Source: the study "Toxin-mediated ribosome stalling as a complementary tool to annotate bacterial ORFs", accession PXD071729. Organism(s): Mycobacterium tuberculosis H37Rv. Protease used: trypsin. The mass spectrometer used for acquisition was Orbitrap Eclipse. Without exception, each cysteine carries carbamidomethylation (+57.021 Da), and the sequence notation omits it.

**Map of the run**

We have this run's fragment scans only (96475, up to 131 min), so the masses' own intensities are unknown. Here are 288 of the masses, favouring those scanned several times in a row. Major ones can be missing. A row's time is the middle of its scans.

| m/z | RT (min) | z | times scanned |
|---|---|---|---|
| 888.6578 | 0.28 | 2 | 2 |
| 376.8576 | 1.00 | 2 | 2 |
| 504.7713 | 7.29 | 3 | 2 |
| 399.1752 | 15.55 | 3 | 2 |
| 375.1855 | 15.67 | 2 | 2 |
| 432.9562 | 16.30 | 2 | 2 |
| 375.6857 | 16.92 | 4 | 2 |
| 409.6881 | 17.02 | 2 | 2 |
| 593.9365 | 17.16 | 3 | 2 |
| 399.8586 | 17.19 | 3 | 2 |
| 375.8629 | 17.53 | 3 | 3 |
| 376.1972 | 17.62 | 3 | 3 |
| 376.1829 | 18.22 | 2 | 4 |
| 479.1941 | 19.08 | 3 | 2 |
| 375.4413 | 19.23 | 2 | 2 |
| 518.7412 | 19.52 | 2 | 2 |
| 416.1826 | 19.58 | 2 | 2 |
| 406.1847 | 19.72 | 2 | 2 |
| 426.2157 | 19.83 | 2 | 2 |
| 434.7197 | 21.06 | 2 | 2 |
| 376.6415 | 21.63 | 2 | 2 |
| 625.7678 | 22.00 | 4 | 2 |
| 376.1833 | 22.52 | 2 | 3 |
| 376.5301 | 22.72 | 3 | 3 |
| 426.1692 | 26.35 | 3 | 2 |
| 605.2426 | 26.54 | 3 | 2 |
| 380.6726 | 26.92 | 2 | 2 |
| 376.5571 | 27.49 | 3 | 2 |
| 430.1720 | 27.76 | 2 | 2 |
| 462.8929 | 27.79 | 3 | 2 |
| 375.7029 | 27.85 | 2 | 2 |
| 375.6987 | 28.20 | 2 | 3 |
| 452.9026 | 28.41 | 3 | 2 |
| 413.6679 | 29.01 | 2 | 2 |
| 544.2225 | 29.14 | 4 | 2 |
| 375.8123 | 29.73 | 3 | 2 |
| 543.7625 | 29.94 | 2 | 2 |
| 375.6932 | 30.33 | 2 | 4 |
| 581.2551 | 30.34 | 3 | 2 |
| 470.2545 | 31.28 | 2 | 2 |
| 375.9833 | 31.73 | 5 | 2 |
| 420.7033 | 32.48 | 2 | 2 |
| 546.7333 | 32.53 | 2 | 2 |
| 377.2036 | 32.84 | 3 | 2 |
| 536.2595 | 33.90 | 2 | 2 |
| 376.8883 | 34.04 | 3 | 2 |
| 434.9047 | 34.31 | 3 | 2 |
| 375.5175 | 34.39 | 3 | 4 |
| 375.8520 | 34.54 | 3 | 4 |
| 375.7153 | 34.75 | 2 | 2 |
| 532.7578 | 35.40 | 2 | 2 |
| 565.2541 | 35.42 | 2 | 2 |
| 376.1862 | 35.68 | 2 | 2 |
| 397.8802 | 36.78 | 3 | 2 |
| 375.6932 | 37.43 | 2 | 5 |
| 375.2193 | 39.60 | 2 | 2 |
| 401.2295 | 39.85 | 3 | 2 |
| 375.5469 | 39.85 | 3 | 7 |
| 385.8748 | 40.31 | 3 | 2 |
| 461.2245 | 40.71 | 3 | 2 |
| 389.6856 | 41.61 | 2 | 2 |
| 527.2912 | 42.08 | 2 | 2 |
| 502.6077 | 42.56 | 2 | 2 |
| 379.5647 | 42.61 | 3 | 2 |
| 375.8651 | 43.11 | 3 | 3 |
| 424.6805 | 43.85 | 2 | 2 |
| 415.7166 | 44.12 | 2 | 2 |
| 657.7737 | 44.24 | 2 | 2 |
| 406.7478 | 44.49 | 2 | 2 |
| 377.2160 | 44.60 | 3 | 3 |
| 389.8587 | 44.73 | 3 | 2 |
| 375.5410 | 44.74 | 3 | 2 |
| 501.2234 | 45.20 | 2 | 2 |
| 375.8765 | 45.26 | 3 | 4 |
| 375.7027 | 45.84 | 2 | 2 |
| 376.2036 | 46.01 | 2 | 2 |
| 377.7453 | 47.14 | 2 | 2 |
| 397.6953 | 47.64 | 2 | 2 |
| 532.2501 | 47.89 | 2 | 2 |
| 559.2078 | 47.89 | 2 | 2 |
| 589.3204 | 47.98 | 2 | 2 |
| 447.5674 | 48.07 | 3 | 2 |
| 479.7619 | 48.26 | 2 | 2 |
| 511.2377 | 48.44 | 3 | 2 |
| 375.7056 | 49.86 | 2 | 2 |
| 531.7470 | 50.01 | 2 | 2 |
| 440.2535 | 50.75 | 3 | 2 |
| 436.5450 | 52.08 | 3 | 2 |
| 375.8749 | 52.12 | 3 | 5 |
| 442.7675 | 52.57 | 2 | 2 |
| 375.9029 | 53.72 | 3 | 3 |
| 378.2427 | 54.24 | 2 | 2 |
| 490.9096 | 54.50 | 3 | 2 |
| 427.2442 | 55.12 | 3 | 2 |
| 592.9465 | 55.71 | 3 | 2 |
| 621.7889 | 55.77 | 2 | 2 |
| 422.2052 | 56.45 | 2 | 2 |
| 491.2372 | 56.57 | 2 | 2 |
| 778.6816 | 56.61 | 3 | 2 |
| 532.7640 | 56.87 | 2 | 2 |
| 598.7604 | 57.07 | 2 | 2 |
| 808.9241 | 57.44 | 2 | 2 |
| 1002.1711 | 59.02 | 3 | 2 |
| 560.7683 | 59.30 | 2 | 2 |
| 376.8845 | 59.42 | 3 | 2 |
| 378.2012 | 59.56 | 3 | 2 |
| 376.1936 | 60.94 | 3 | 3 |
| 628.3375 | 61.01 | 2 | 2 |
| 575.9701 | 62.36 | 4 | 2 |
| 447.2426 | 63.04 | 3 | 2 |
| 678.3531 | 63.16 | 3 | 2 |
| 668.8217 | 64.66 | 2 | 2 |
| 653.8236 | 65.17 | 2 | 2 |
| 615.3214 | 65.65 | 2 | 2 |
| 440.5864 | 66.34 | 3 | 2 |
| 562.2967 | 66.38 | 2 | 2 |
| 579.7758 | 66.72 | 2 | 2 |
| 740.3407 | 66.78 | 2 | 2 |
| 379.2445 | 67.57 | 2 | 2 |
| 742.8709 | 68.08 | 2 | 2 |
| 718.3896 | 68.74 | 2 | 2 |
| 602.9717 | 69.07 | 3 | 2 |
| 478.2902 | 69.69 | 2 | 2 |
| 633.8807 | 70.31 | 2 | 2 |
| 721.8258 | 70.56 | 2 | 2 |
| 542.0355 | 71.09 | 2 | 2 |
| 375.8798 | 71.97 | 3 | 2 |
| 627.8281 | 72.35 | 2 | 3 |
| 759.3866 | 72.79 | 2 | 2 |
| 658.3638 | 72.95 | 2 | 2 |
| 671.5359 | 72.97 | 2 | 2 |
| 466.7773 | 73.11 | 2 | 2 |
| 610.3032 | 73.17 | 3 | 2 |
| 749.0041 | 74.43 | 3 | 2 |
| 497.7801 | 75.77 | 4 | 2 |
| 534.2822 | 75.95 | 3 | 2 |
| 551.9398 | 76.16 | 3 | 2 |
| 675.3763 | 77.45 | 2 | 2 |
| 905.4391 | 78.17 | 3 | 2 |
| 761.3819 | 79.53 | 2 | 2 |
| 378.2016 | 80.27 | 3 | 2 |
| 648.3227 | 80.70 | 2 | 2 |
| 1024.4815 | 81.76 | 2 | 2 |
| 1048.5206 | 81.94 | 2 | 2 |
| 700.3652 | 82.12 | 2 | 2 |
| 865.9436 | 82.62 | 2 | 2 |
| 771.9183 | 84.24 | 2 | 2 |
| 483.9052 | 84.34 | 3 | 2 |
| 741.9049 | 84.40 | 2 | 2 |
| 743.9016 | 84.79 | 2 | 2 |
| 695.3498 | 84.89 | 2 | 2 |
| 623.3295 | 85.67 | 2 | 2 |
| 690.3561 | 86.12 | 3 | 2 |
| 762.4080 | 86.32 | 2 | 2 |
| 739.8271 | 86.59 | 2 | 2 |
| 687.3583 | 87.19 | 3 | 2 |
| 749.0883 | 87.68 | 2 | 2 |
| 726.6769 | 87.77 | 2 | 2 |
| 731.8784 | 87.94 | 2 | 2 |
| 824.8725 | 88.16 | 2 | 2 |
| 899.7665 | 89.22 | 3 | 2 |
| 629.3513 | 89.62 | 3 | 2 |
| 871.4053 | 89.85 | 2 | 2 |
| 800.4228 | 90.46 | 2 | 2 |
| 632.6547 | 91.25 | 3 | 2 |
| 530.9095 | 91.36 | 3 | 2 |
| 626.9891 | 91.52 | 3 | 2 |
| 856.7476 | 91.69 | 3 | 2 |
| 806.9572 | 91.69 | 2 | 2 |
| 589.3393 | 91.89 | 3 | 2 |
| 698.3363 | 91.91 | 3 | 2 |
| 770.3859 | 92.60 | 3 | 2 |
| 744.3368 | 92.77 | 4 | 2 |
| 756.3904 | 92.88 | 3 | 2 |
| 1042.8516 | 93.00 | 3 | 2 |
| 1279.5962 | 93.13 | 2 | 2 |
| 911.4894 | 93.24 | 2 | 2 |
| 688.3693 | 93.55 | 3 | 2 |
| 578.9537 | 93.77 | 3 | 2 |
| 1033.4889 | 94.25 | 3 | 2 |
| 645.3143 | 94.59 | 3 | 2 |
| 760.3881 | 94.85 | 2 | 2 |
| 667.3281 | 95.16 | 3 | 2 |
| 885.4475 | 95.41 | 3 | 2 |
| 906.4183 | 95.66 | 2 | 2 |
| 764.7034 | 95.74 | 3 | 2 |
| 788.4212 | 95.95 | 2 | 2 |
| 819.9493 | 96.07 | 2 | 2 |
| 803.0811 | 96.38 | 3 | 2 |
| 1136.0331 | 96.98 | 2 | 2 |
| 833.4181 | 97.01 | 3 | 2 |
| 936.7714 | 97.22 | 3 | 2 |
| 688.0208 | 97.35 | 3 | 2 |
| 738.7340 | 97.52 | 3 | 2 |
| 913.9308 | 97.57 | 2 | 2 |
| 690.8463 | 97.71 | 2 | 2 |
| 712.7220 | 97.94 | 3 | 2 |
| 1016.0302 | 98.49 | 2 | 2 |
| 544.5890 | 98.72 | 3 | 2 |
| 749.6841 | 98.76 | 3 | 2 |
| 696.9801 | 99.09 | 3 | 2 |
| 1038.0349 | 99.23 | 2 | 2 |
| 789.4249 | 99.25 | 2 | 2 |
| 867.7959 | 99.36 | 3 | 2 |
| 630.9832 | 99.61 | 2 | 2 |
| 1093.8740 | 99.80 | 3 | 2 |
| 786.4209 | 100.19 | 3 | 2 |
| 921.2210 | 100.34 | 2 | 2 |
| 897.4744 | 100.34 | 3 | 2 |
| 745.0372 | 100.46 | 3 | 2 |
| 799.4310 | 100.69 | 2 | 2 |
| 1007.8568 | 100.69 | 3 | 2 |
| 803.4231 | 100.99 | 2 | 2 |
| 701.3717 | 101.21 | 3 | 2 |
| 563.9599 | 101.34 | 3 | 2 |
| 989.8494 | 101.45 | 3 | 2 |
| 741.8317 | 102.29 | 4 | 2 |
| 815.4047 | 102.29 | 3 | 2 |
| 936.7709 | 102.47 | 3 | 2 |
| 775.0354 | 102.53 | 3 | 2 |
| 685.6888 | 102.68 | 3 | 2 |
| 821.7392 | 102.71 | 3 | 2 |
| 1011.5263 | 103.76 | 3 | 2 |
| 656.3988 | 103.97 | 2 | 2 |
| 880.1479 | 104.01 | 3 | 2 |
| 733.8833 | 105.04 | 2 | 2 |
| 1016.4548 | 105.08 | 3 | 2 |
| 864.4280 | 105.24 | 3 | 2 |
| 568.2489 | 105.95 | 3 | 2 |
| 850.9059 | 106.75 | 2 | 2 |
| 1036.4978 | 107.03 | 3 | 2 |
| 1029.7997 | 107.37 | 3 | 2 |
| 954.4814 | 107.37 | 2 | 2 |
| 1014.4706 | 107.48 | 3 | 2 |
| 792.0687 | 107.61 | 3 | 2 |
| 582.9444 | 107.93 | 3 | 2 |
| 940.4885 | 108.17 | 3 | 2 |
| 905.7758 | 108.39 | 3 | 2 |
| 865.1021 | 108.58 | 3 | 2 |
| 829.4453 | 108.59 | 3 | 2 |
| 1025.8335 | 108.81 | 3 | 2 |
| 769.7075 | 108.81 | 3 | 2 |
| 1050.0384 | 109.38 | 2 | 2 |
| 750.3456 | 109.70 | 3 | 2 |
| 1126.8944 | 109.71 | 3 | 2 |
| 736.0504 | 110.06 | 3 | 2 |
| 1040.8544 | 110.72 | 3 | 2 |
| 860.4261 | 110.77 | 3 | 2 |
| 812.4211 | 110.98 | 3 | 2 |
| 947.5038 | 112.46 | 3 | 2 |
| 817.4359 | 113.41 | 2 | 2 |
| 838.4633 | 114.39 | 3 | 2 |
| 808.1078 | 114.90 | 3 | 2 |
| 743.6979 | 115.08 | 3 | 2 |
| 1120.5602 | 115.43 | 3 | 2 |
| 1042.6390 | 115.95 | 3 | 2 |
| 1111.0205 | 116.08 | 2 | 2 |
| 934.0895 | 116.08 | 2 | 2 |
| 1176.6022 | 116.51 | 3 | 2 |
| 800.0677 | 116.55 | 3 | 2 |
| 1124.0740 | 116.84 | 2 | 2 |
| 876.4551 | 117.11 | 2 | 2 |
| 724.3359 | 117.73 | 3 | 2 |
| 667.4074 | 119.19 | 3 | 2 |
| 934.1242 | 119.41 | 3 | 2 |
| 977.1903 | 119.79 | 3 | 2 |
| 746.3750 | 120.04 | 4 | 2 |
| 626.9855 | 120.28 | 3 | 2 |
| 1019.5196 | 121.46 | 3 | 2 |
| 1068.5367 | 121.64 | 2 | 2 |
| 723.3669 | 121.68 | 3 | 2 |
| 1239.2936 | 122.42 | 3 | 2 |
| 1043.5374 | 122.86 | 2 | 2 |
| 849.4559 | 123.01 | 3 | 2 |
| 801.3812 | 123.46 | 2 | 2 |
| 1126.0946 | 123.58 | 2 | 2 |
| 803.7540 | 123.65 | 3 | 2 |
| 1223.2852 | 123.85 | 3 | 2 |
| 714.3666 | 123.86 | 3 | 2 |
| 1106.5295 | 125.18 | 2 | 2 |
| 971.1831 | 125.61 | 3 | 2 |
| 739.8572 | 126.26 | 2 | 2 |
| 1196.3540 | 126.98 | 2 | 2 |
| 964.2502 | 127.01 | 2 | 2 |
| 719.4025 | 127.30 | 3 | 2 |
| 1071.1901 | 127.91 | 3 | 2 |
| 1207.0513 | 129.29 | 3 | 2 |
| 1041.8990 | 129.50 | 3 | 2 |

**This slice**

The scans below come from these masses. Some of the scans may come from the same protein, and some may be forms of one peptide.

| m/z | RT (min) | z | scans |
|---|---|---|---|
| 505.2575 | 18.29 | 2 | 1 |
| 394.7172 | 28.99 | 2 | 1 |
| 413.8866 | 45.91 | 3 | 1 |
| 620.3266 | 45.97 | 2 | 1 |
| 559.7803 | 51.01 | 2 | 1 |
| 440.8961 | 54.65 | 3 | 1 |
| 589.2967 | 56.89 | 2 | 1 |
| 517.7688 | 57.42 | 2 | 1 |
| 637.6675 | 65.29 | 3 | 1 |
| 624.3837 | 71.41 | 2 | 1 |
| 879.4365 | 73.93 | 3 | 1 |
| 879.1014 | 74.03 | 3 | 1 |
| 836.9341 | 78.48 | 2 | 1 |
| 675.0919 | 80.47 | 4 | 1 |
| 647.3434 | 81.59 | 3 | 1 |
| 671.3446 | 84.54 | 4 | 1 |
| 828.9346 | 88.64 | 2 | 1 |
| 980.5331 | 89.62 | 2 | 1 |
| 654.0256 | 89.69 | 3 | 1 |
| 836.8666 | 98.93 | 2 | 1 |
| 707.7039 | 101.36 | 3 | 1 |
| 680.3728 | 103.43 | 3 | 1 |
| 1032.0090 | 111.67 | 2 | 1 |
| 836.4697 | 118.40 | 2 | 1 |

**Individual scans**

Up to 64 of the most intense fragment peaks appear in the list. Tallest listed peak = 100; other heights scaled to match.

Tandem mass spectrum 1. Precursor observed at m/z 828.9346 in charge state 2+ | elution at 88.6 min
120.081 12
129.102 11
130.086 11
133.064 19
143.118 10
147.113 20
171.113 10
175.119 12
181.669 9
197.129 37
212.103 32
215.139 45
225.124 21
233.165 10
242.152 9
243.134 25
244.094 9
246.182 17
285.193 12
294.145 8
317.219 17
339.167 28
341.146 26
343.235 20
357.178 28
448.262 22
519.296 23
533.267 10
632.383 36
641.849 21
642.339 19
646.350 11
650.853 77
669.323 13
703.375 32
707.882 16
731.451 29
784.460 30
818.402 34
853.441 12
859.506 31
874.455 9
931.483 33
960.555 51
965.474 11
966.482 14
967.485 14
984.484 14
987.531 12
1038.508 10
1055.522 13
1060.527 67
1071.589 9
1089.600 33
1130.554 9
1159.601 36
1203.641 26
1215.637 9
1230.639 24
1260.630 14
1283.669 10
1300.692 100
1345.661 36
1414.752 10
First choice: ELNPNETQVLAMAVK [99%]
Source protein: DUF5593 domain-containing protein (A4S10_03817, A0A045KE21)
Peak labels:
  1300.692 y12
  650.853 y12^2+
  960.555 y9
  215.139 a2
  632.383 y6
  1089.600 y10
  212.103 internal NP
  859.506 y8
  731.451 y7
  339.167 b3-H2O
  357.178 b3
  341.146 internal PNE
  1203.641 y11
  243.134 b2
  519.296 y5
  448.262 y4
  225.124 b2-H2O
  641.849 y12-H2O^2+
  147.113 y1
  642.339 y12-NH3^2+
  317.219 y3
  246.182 y2
  707.882 y13^2+
  669.323 internal PNETQV
  129.102 y1-H2O
  130.086 y1-NH3
  143.118 internal AV-CO
  1414.752 y13
  1283.669 y12-NH3
  171.113 internal AV
  1071.589 y10-H2O
  244.094 internal NE

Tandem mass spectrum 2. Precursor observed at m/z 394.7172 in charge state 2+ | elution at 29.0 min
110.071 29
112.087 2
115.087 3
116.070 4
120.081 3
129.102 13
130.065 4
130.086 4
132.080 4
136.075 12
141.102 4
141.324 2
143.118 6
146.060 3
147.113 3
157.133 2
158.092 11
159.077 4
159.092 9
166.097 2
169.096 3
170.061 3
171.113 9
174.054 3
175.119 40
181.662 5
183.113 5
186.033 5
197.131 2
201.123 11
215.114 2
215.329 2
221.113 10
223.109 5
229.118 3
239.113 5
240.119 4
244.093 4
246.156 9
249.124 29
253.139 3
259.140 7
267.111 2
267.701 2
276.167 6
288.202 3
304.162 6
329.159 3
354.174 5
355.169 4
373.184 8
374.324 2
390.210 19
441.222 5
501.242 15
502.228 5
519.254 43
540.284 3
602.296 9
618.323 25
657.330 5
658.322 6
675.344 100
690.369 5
First choice: LGVENTR [99%]
Source protein: Probable conserved transmembrane protein (Rv0996, O05579)
Peak labels:
  675.344 y6
  519.254 y4
  175.119 y1
  618.323 y5
  390.210 y3
  501.242 y4-H2O
  201.123 internal VE-CO
  158.092 y1-NH3
  171.113 b2
  373.184 y3-NH3
  259.140 y2-NH3
  276.167 y2
  658.322 y6-NH3
  143.118 a2
  657.330 y6-H2O
  502.228 y4-NH3
  244.093 internal EN
  229.118 internal VE
  112.087 R-NH3 immonium

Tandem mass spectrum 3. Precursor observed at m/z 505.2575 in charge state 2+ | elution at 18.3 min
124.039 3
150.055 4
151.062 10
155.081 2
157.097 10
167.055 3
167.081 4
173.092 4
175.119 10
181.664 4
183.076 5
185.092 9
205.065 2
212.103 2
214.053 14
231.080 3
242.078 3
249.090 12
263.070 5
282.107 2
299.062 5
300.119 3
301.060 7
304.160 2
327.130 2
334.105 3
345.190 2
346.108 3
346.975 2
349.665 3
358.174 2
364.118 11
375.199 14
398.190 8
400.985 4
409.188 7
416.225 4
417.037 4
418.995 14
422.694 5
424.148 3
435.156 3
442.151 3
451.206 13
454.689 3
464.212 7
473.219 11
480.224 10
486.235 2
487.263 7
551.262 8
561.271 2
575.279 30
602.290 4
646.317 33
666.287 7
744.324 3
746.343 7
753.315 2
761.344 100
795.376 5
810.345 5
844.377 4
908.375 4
First choice: LTPHEQER [80%]
Source protein: Urease subunit gamma (ureA, P9WFE7), if the peptide is right
Peak labels:
  175.119 y1
  398.190 y6^2+
  795.376 y6
  349.665 y5^2+
  304.160 y2
Probable co-eluting peptide: TM[Oxidation]DAAEAER (2+, m/z 505.22): b2 249.090, b3 364.118, y3 375.199, b4 435.156, y5 575.279, y6 646.317, y7 761.344, y8 908.375

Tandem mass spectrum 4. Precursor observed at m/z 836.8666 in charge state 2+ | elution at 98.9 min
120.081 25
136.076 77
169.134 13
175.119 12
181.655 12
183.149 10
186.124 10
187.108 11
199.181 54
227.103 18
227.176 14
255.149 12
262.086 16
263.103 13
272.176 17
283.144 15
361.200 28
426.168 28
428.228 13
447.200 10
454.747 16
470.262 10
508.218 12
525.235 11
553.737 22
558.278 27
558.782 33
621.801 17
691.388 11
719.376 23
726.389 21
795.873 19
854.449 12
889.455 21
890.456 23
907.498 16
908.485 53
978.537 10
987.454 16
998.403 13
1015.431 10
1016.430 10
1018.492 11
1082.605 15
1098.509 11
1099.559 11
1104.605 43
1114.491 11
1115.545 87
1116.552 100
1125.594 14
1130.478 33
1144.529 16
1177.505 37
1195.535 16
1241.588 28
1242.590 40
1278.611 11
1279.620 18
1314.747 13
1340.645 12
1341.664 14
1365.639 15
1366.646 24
First choice: WLDQPCSFYDWR [90%]
Source protein: DUF5593 domain-containing protein (A4S10_03817, A0A045KE21)
Peak labels:
  136.076 Y immonium
  1130.478 y8
  361.200 y2
  120.081 F immonium
  272.176 a2
  508.218 y7-H2O^2+
  175.119 y1
  525.235 b4-H2O
  1016.430 b8-H2O
Probable co-eluting peptide: LIQAGHAYTGGGDVYFDVLSYPEYGQLSGHK (4+, m/z 836.41): b2 227.176, y4 428.228, b7 691.388, y7 726.389, b8 854.449, y8 889.455, y9 1018.492, y10 1115.545, b13 1241.588, y11 1278.611, y12 1365.639

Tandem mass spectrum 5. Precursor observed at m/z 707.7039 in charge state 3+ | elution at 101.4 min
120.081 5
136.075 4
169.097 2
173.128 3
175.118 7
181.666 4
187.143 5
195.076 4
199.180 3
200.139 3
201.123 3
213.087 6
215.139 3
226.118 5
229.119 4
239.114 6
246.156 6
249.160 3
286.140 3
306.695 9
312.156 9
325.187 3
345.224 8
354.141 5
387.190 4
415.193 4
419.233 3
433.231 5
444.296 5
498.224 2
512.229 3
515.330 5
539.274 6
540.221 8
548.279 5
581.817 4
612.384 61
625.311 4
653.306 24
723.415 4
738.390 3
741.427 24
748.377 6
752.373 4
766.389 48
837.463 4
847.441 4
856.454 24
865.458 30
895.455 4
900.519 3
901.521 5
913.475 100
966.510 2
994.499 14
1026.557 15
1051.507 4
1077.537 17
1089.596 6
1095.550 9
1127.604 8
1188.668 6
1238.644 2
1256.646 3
First choice: THDWLLVETLGDEPAVVAR [99%]
Source protein: DUF5593 domain-containing protein (A4S10_03817, A0A045KE21)
Peak labels:
  913.475 y9
  612.384 y6
  766.389 b6
  865.458 b7
  741.427 y7
  856.454 y8
  653.306 b5
  1077.537 b9-H2O
  1026.557 y10
  994.499 b8
  306.695 y6^2+
  1095.550 b9
  1127.604 y11
  345.224 y3
  540.221 b4
  175.118 y1
  748.377 b6-H2O
  239.114 b2
  539.274 b9-H2O^2+
  246.156 y2
  548.279 b9^2+
  515.330 y5
  444.296 y4
  433.231 b7^2+
  187.143 internal TL-CO
  354.141 b3
  895.455 y9-H2O
  723.415 y7-H2O
  387.190 internal TLGD
  837.463 a7
  229.119 internal VE
  847.441 b7-H2O
  625.311 a5
  512.229 a4
  738.390 a6
  286.140 internal LGD
  1256.646 y12
  215.139 internal TL
  201.123 internal VE-CO
  169.097 internal PA
  966.510 a8
  1238.644 y12-H2O

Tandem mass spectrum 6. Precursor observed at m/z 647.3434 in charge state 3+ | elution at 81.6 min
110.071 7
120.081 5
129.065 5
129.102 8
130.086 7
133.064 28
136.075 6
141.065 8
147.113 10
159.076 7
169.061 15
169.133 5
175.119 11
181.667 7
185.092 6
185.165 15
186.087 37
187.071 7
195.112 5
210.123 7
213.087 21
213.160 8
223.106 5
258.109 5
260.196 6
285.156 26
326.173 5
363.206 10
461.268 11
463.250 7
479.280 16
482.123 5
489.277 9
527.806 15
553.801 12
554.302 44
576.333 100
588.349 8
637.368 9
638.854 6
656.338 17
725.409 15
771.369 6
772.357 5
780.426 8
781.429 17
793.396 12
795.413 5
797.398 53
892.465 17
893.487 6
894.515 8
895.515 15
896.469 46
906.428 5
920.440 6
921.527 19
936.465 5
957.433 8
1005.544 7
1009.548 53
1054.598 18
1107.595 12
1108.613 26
First choice: LPGHDVDWVPVHVTVNR [90%]
Source protein: DUF5593 domain-containing protein (A4S10_03817, A0A045KE21)
Peak labels:
  921.527 y8
  725.409 y6
  175.119 y1
  461.268 y8^2+
  363.206 y6^2+
  489.277 y4
  588.349 y5
  110.071 H immonium
  920.440 b8

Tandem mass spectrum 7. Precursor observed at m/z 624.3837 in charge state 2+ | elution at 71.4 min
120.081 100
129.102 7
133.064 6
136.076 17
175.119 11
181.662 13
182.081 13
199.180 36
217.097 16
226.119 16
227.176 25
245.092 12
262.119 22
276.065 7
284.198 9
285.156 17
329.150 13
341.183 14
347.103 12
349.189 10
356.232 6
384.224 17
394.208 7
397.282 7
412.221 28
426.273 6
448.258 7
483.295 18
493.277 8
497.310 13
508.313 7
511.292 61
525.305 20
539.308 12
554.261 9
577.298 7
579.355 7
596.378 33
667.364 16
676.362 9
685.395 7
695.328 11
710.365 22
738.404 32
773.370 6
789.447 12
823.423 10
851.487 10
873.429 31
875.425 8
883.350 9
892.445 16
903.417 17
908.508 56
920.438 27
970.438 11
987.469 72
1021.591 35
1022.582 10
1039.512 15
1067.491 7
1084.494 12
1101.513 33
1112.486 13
First choice: ILIGLAQAGVHR [99%]
Source protein: DUF5593 domain-containing protein (A4S10_03817, A0A045KE21)
Peak labels:
  908.508 y9
  199.180 a2
  1021.591 y10
  738.404 y7
  227.176 b2
  384.224 internal LAQA
  667.364 y6
  539.308 y5
  175.119 y1
  851.487 y8
  284.198 internal LIG
  397.282 b4

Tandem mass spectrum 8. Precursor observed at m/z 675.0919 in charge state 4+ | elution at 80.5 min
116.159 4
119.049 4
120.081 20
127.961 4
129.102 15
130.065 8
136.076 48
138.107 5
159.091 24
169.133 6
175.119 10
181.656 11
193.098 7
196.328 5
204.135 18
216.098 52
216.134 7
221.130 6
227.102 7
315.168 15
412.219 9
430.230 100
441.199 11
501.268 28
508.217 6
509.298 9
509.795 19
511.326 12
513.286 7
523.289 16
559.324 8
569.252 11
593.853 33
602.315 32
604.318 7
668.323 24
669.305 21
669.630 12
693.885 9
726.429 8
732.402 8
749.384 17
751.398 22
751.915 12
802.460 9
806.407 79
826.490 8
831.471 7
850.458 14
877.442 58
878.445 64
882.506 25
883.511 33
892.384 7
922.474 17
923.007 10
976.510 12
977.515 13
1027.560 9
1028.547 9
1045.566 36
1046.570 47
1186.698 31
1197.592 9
First choice: M[Oxidation]HGVQVWSGPTDAEPPDRPIPGPLK [90%]
Source protein: DUF5593 domain-containing protein (A4S10_03817, A0A045KE21)
Peak labels:
  593.853 y11^2+
  1186.698 y11
  501.268 y14^3+
  159.091 W immonium
  668.323 b6
  751.398 y14^2+
  922.474 y18^2+
  129.102 y1-H2O
  850.458 y16^2+
  511.326 y5
  569.252 b5
  441.199 b4
  693.885 y13^2+
  604.318 b6-CH4SO
Probable co-eluting peptide: TNVSKPVVGYVAGFTAPEGK (3+, m/z 674.36): y2 204.135, b2 216.098, b3 315.168, y4 430.230, y6 602.315, y7 749.384, y8 806.407, y9 877.442, b9 882.506, y10 976.510, b10 1045.566

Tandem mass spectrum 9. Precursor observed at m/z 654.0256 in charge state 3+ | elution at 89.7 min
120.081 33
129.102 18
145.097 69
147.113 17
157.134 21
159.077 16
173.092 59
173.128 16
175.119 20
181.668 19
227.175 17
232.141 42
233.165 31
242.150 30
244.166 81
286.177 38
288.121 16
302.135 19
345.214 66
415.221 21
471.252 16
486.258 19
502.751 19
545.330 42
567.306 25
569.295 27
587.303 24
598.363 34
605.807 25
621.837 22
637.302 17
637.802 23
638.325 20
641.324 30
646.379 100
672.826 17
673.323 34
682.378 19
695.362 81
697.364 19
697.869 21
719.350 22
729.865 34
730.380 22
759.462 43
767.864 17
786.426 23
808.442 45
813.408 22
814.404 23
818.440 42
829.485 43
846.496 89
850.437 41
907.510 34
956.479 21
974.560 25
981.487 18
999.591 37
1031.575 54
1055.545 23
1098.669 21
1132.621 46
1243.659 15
First choice: TAIAETLQTGQSLTSITPK [99%]
Source protein: DUF5593 domain-containing protein (A4S10_03817, A0A045KE21)
Peak labels:
  646.379 y6
  846.496 y8
  244.166 y2
  145.097 a2
  345.214 y3
  173.092 b2
  1031.575 y10
  1132.621 y11
  759.462 y7
  545.330 y5
  286.177 b3
  242.150 internal LQ
  569.295 b6-H2O
  974.560 y9
  587.303 b6
  621.837 y12-H2O^2+
  415.221 internal IAET
  682.378 b7-H2O
  486.258 b5
  302.135 internal AET
  129.102 y1-H2O
  147.113 y1
  1243.659 y12-NH3
Probable co-eluting peptide: TGELQIGDAAVVIGASAPHR (3+, m/z 654.69): b2 159.077, y1 175.119, b3 288.121, y7 695.362, y8 808.442, y9 907.510, b11 1055.545

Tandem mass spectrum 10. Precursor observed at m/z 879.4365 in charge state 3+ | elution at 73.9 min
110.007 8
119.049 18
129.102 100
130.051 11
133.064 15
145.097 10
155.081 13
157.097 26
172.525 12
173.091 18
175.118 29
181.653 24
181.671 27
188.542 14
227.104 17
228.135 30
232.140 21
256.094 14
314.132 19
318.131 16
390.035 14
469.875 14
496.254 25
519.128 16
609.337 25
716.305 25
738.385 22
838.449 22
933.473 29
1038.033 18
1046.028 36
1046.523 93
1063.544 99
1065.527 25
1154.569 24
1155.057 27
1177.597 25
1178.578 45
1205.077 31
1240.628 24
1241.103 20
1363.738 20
First choice: GVATDTPESLTNSGKNPEVEITYGR at M+1 [60%]; else GVATDTPESLTNSGKN[Deamidated]PEVEITYGR [20%]; else GVATDTPESLTN[Deamidated]SGKNPEVEITYGR [10%]
Source protein: DUF5593 domain-containing protein (A4S10_03817, A0A045KE21)
Peak labels, taking the likeliest candidate:
  129.102 a2
  1063.544 y9
  1046.523 y9-NH3
  1046.028 y19^2+
  228.135 b3
  175.118 y1
  157.097 b2
  496.254 y4
  609.337 y5
  1177.597 y10
  738.385 y6
  232.140 y2
  173.091 internal AT
  227.104 internal PE
  318.131 internal TDT
  155.081 internal AT-H2O
  145.097 internal AT-CO

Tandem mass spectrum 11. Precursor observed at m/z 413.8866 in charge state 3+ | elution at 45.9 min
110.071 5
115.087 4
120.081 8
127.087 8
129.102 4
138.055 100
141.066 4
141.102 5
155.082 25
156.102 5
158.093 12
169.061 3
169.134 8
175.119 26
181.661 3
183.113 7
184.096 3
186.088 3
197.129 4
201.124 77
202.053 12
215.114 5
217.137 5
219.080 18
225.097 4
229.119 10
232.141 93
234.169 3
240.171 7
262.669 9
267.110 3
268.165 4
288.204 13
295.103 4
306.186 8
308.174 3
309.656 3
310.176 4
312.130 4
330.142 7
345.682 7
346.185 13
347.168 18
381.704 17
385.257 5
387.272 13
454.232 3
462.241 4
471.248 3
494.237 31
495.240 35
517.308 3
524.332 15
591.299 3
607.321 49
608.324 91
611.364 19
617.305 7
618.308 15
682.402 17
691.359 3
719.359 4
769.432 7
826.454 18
First choice: DLANGSASHVLR [99%]
Source protein: DUF5593 domain-containing protein (A4S10_03817, A0A045KE21)
Peak labels:
  201.124 a2
  175.119 y1
  611.364 y5
  826.454 y8
  682.402 y6
  524.332 y4
  288.204 y2
  387.272 y3
  158.093 y1-NH3
  229.119 b2
  262.669 y4^2+
  306.186 y5^2+
  330.142 internal ANGS
  769.432 y7
  110.071 H immonium
  462.241 y9-NH3^2+

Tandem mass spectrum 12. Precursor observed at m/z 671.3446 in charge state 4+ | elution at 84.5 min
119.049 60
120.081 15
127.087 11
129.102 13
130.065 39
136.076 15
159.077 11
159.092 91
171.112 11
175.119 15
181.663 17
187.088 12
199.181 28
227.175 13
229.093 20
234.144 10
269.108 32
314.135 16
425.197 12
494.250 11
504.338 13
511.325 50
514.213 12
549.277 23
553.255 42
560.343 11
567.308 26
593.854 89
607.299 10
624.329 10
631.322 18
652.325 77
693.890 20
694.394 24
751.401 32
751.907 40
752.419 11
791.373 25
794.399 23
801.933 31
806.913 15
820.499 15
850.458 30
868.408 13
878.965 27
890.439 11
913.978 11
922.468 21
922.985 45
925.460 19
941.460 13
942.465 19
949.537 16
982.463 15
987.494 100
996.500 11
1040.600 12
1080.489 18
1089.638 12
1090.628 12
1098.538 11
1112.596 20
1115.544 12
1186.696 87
First choice: MHGVQVWSGPTDAEPPDRPIPGPLK at M+1 [99%]
Source protein: DUF5593 domain-containing protein (A4S10_03817, A0A045KE21)
Peak labels:
  159.092 W immonium
  593.854 y11^2+
  1186.696 y11
  652.325 b6
  511.325 y5
  553.255 b5
  751.907 y14^2+ iso1
  751.401 y14^2+
  269.108 b2
  801.933 y15^2+
  850.458 y16^2+
  878.965 y17^2+
  567.308 y16^3+
  694.394 y13^2+ iso1
  922.468 y18^2+
  693.890 y13^2+
  314.135 internal PTD
  982.463 b9
  129.102 y1-H2O
  1089.638 y10
  425.197 b4
  514.213 internal PTDAE
  913.978 y18-NH3^2+
  624.329 a6

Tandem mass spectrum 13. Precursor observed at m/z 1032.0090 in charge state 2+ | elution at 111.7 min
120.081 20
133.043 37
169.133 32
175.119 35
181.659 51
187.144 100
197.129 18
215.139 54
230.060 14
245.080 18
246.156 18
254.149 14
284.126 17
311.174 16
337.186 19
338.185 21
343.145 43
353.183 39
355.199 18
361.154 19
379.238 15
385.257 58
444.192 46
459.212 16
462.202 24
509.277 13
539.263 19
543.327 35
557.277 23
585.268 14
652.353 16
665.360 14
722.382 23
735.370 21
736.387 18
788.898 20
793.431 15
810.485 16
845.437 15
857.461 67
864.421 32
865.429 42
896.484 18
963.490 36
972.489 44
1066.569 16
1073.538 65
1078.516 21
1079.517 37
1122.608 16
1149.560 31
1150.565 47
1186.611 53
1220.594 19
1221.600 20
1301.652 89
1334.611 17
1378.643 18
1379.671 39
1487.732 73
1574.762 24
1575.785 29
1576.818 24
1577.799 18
First choice: TLCSIWDLTDWQGTPIR at M+1 [99%]
Source protein: DUF5593 domain-containing protein (A4S10_03817, A0A045KE21)
Peak labels:
  187.144 a2
  1301.652 y11
  1487.732 y12
  857.461 y7
  1073.538 y9
  385.257 y3
  215.139 b2
  1186.611 y10
  444.192 b4-H2O
  972.489 y8
  343.145 internal LCS-H2O
  133.043 C(cam) immonium
  543.327 y5
  175.119 y1
  462.202 b4
  557.277 b5-H2O
  735.370 y12-H2O^2+
  361.154 internal LCS
  197.129 b2-H2O

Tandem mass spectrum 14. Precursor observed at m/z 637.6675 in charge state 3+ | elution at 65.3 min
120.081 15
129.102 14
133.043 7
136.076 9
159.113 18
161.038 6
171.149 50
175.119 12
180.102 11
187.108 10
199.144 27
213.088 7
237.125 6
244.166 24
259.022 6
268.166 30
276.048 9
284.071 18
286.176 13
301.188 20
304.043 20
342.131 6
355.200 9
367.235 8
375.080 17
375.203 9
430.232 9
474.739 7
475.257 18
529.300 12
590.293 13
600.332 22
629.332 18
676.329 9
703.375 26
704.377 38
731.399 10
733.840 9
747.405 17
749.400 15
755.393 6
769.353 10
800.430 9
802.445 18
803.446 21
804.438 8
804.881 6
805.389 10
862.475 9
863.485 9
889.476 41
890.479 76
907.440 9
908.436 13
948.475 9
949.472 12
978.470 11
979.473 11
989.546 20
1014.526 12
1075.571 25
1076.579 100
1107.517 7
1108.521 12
First choice: unassigned
Several fragments fit a peptide of similar m/z: VVSVSVIDQTAR (2+, m/z 637.36): y1 175.119, b2 199.144, b3 286.176, y5 590.293, y6 703.375, y7 802.445, y8 889.476, y10 1075.571

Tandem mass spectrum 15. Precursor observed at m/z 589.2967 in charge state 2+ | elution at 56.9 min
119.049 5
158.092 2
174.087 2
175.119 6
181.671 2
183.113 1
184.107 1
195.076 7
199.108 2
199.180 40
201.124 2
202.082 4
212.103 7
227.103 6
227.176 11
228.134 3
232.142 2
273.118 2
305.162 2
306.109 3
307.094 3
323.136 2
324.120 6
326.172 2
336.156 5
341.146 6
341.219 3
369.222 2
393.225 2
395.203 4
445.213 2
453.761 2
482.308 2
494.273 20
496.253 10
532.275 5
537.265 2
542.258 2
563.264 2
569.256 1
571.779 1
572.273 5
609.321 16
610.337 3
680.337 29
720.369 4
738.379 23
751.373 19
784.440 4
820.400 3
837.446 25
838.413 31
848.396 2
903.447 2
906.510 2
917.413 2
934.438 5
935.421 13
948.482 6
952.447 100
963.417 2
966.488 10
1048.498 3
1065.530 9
First choice: NPEVEITYGR [99%]
Source protein: DUF5593 domain-containing protein (A4S10_03817, A0A045KE21)
Peak labels:
  837.446 y7
  738.379 y6
  966.488 y8
  496.253 y4
  212.103 b2
  195.076 b2-NH3
  175.119 y1
  948.482 y8-H2O
  341.146 b3
  324.120 b3-NH3
  532.275 y9^2+
  720.369 y6-H2O
  395.203 y3
  326.172 internal PEV
  323.136 b3-H2O
  232.142 y2
  158.092 y1-NH3
  569.256 b5
  184.107 a2
Probable co-eluting peptide: IINSAADTAFR (2+, m/z 589.81): b2 227.176, b3 341.219, y3 393.225, y4 494.273, y6 680.337, y7 751.373, y9 952.447, y10 1065.530

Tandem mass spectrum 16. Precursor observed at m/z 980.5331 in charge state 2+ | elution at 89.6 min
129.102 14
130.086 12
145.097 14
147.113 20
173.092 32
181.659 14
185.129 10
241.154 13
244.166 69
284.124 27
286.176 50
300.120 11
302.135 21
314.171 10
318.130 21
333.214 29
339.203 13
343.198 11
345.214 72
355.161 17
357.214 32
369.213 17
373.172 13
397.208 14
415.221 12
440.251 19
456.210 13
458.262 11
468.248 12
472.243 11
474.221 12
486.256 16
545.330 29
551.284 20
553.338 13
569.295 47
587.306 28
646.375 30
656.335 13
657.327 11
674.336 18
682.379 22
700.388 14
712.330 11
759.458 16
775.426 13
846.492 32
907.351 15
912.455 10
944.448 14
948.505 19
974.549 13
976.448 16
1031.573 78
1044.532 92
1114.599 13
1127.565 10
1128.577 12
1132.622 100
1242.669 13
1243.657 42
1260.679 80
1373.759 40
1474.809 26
Same neutral mass as scan 9, in a different charge state and at about the same time. Recurring here: scan 9's y3, y5, y6, y7, y8, y9, y10 and y11.
First choice: TAIAETLQTGQSLTSITPK [99%]
Source protein: DUF5593 domain-containing protein (A4S10_03817, A0A045KE21)
Peak labels:
  1132.622 y11
  1260.679 y12
  1031.573 y10
  345.214 y3
  244.166 y2
  286.176 b3
  569.295 b6-H2O
  1243.657 y12-NH3
  1373.759 y13
  846.492 y8
  173.092 b2
  357.214 b4
  646.375 y6
  545.330 y5
  587.306 b6
  284.124 internal AET-H2O
  1474.809 y14
  682.379 b7-H2O
  302.135 internal AET
  147.113 y1
  759.458 y7
  486.256 b5
  700.388 b7
  129.102 y1-H2O
  145.097 a2
  339.203 b4-H2O
  1242.669 y12-H2O
  974.549 y9
  415.221 internal IAET
  130.086 y1-NH3
  468.248 b5-H2O
  343.198 internal TLQ
  458.262 a5
  472.243 internal ETLQ
  185.129 internal AI
  314.171 internal IAE
Probable co-eluting peptide: TTDVTGVVTLPEGTEM[Oxidation]VM[Oxidation]PGDNTNISVK (3+, m/z 979.81): b3 318.130, y3 333.214, b7 674.336, y7 775.426, y10 1044.532

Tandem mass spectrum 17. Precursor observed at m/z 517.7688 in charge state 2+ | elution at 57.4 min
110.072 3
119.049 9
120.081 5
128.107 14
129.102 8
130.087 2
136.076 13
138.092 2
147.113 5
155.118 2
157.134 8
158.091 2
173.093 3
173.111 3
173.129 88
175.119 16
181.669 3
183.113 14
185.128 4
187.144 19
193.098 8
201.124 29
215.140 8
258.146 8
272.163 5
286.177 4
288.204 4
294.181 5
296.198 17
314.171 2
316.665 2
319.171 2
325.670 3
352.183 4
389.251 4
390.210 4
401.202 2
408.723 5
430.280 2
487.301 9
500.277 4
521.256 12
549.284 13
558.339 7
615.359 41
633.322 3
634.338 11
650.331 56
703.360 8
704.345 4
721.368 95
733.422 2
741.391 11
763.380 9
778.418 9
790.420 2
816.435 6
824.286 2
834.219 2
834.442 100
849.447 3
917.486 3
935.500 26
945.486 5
First choice: TVAELMASGR [99%]
Source protein: Urease subunit gamma (ureA, P9WFE7)
Peak labels:
  173.129 a2
  201.124 b2
  175.119 y1
  183.113 b2-H2O
  521.256 y5
  634.338 y6
  763.380 y7
  272.163 b3
  390.210 y4
  158.091 y1-NH3
  314.171 internal AEL
  319.171 y3
  401.202 b4
Probable co-eluting peptide: VTLATCTLR (2+, m/z 517.79): y2 288.204, y3 389.251, y4 549.284, y5 650.331, y6 721.368, y8 935.500

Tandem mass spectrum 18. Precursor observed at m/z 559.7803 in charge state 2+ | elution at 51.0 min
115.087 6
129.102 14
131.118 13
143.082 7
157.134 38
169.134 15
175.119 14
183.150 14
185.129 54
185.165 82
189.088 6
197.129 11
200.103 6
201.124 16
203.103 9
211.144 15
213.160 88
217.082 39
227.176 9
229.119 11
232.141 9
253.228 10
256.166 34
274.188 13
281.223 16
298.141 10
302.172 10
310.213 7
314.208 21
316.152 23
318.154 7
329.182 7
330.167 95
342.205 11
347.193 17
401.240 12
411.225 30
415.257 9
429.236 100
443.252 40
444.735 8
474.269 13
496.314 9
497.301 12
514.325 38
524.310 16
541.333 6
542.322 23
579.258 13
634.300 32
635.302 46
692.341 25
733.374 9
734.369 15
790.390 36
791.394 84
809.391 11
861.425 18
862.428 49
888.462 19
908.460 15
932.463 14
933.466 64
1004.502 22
First choice: TEPVIMTDGR [90%]
Source protein: DUF5593 domain-containing protein (A4S10_03817, A0A045KE21)
Peak labels:
  692.341 y6
  888.462 y8
  175.119 y1
  579.258 y5
  203.103 a2
  232.141 y2
  444.735 y8^2+
Probable co-eluting peptide: LAAAGVCAEVR (2+, m/z 558.80): b2 185.129, b3 256.166, y2 274.188, y4 474.269, y5 634.300, y7 790.390, y8 861.425, y9 932.463

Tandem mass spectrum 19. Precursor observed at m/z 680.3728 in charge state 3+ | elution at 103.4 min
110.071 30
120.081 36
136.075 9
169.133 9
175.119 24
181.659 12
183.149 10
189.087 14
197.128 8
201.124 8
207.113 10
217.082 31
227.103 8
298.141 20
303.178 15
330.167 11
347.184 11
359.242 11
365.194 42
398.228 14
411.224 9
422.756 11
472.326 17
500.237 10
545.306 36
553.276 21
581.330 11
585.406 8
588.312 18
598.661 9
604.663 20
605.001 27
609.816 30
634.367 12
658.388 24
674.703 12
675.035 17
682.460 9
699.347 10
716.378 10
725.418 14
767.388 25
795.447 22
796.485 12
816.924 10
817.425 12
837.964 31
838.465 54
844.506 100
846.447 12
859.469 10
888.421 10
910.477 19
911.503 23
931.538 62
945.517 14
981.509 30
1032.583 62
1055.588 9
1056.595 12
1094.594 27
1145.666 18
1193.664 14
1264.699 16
First choice: LNHPEAIAVIADHILEGAR [99%]
Source protein: Urease subunit gamma (ureA, P9WFE7)
Peak labels:
  838.465 y16^2+ iso1
  365.194 b3
  545.306 y5
  837.964 y16^2+
  981.509 y9
  110.071 H immonium
  1094.594 y10
  605.001 y17^3+ iso1
  175.119 y1
  658.388 y6
  795.447 y7
  298.141 internal PEA
  604.663 y17^3+
  910.477 y8
  675.035 parent-NH3^3+ iso1
  1264.699 y12
  303.178 y3
  398.228 y7^2+
  1193.664 y11
  945.517 b9
  846.447 b8
  674.703 parent-NH3^3+
  347.184 b3-H2O
  581.330 internal PEAIAV
  411.224 internal PEAI

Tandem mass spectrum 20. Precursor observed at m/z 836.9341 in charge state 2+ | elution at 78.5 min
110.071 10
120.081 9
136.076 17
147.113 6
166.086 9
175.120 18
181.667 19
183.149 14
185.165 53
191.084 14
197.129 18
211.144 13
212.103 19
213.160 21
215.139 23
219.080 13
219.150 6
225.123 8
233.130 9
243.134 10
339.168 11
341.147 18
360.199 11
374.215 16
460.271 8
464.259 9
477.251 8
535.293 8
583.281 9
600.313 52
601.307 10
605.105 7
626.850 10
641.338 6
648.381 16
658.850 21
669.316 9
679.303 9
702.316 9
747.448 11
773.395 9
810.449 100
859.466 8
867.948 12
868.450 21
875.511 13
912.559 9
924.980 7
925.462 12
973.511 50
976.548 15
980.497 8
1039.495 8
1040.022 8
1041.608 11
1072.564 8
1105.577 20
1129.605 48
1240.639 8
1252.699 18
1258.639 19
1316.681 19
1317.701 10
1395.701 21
Relative to scan 1, the neutral mass is about 16.00 Da heavier. Shared peaks include scan 1's b2 and y1. Shifted by that mass: that scan's y4 to 464.259, y5 to 535.293, y6 to 648.381, y7 to 747.448, y8 to 875.511.
First choice: ELNPNETQVLAM[Oxidation]AVK [99%]
Source protein: DUF5593 domain-containing protein (A4S10_03817, A0A045KE21)
Peak labels:
  215.139 a2
  658.850 y12^2+
  1105.577 y10
  1316.681 y12
  1252.699 y12-CH4SO
  341.147 internal PNE
  648.381 y6
  976.548 y9
  875.511 y8
  339.168 b3-H2O
  747.448 y7
  626.850 y12-CH4SO^2+
  601.307 y11-H2O^2+
  243.134 b2
  912.559 y9-CH4SO
  464.259 y4
  679.303 b6-H2O
  535.293 y5
  225.123 b2-H2O
  147.113 y1

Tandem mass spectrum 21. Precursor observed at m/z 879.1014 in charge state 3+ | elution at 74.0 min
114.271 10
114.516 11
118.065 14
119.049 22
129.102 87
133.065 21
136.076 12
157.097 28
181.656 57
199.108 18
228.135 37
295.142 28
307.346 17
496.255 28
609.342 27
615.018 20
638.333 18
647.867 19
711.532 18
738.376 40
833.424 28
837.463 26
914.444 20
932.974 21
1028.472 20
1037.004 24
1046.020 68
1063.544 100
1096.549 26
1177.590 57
First choice: GVATDTPESLTNSGKNPEVEITYGR [90%]
Source protein: DUF5593 domain-containing protein (A4S10_03817, A0A045KE21)
Peak labels:
  1063.544 y9
  129.102 a2
  1046.020 y19^2+
  1177.590 y10
  738.376 y6
  228.135 b3
  496.255 y4
  157.097 b2
  609.342 y5
  1096.549 y20^2+
  1037.004 y19-H2O^2+
  932.974 y17^2+
  199.108 internal TP
  136.076 Y immonium

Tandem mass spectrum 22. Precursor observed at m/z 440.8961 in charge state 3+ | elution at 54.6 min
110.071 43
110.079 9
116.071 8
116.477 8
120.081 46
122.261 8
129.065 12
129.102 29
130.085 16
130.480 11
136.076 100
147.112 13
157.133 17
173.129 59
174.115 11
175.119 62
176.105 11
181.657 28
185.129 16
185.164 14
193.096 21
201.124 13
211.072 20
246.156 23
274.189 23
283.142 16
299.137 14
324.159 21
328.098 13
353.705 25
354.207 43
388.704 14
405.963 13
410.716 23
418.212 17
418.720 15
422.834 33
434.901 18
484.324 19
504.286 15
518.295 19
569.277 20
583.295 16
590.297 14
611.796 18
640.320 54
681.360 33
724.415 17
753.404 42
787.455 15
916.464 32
First choice: no confident match

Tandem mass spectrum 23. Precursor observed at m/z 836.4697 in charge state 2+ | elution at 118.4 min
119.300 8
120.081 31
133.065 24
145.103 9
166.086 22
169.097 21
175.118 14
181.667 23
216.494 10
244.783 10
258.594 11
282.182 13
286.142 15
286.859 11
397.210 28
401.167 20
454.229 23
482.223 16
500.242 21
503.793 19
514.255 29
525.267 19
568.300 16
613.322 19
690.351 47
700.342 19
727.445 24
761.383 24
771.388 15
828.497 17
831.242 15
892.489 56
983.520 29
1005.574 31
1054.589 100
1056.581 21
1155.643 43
First choice: no confident match

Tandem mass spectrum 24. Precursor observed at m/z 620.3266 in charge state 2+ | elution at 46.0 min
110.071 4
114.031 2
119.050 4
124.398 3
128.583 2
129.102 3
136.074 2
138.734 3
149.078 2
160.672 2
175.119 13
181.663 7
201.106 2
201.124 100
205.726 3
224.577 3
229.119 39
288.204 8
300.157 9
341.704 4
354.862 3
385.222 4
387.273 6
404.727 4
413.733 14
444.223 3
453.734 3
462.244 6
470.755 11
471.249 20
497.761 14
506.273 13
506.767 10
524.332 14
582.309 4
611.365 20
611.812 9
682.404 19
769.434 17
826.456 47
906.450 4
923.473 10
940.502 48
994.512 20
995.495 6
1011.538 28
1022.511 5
Same neutral mass as scan 11, in a different charge state and at about the same time. Shared peaks include that scan's y1, y2, y3, y4, y5, y6, y7 and y8.
First choice: DLANGSASHVLR [99%]
Source protein: DUF5593 domain-containing protein (A4S10_03817, A0A045KE21)
Peak labels:
  201.124 a2
  940.502 y9
  826.456 y8
  229.119 b2
  1011.538 y10
  611.365 y5
  994.512 y10-NH3
  682.404 y6
  769.434 y7
  497.761 y10-NH3^2+
  524.332 y4
  413.733 y8^2+
  506.273 y10^2+
  175.119 y1
  470.755 y9^2+
  923.473 y9-NH3
  611.812 parent-NH3^2+
  300.157 b3
  288.204 y2
  387.273 y3
  462.244 y9-NH3^2+
  341.704 y6^2+
  385.222 y7^2+
  110.071 H immonium
  404.727 y8-H2O^2+

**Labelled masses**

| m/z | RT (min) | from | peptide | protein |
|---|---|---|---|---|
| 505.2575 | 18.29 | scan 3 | LTPHEQER (uncertain) | ureA, if the peptide is right |
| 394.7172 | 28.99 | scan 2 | LGVENTR | Probable conserved transmembrane protein (O05579) |
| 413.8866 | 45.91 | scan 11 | DLANGSASHVLR | DUF5593 domain-containing protein (A0A045KE21) |
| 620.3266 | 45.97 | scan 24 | DLANGSASHVLR | DUF5593 domain-containing protein (A0A045KE21) |
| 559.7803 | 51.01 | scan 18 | TEPVIMTDGR | DUF5593 domain-containing protein (A0A045KE21) |
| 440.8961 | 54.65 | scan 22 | unknown | - |
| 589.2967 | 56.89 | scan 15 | NPEVEITYGR | DUF5593 domain-containing protein (A0A045KE21) |
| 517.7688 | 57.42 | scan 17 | TVAELMASGR | ureA |
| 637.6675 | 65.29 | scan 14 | unknown | - |
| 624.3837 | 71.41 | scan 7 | ILIGLAQAGVHR | DUF5593 domain-containing protein (A0A045KE21) |
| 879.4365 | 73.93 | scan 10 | GVATDTPESLTNSGKNPEVEITYGR at M+1 (uncertain) | DUF5593 domain-containing protein (A0A045KE21) |
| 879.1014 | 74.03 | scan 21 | GVATDTPESLTNSGKNPEVEITYGR | DUF5593 domain-containing protein (A0A045KE21) |
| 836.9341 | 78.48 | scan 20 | ELNPNETQVLAM[Oxidation]AVK | DUF5593 domain-containing protein (A0A045KE21) |
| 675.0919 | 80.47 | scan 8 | M[Oxidation]HGVQVWSGPTDAEPPDRPIPGPLK | DUF5593 domain-containing protein (A0A045KE21) |
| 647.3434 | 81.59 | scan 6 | LPGHDVDWVPVHVTVNR | DUF5593 domain-containing protein (A0A045KE21) |
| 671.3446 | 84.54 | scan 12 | MHGVQVWSGPTDAEPPDRPIPGPLK at M+1 | DUF5593 domain-containing protein (A0A045KE21) |
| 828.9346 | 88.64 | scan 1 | ELNPNETQVLAMAVK | DUF5593 domain-containing protein (A0A045KE21) |
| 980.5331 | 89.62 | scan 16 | TAIAETLQTGQSLTSITPK | DUF5593 domain-containing protein (A0A045KE21) |
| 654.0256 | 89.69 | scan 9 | TAIAETLQTGQSLTSITPK | DUF5593 domain-containing protein (A0A045KE21) |
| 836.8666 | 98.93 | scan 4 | WLDQPCSFYDWR | DUF5593 domain-containing protein (A0A045KE21) |
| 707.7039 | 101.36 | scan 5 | THDWLLVETLGDEPAVVAR | DUF5593 domain-containing protein (A0A045KE21) |
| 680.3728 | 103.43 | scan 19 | LNHPEAIAVIADHILEGAR | ureA |
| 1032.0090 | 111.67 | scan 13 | TLCSIWDLTDWQGTPIR at M+1 | DUF5593 domain-containing protein (A0A045KE21) |
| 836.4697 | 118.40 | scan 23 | unknown | - |

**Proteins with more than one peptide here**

- Scans 1, 4, 5, 6, 7, 8, 9, 10, 11, 12, 13, 15, 16, 18, 20, 21 and 24: 12 peptides of DUF5593 domain-containing protein (A4S10_03817, A0A045KE21). These scans cover residues 2-20, 45-63, 70-104, 110-134, 144-158, 164-180, 224-235, 248-259 and 282-310 of its 345 residues.
- Scans 17 and 19: 2 peptides of Urease subunit gamma (ureA, P9WFE7). These scans cover residues 30-48 and 52-61 of its 100 residues. Scan 3 may belong here too.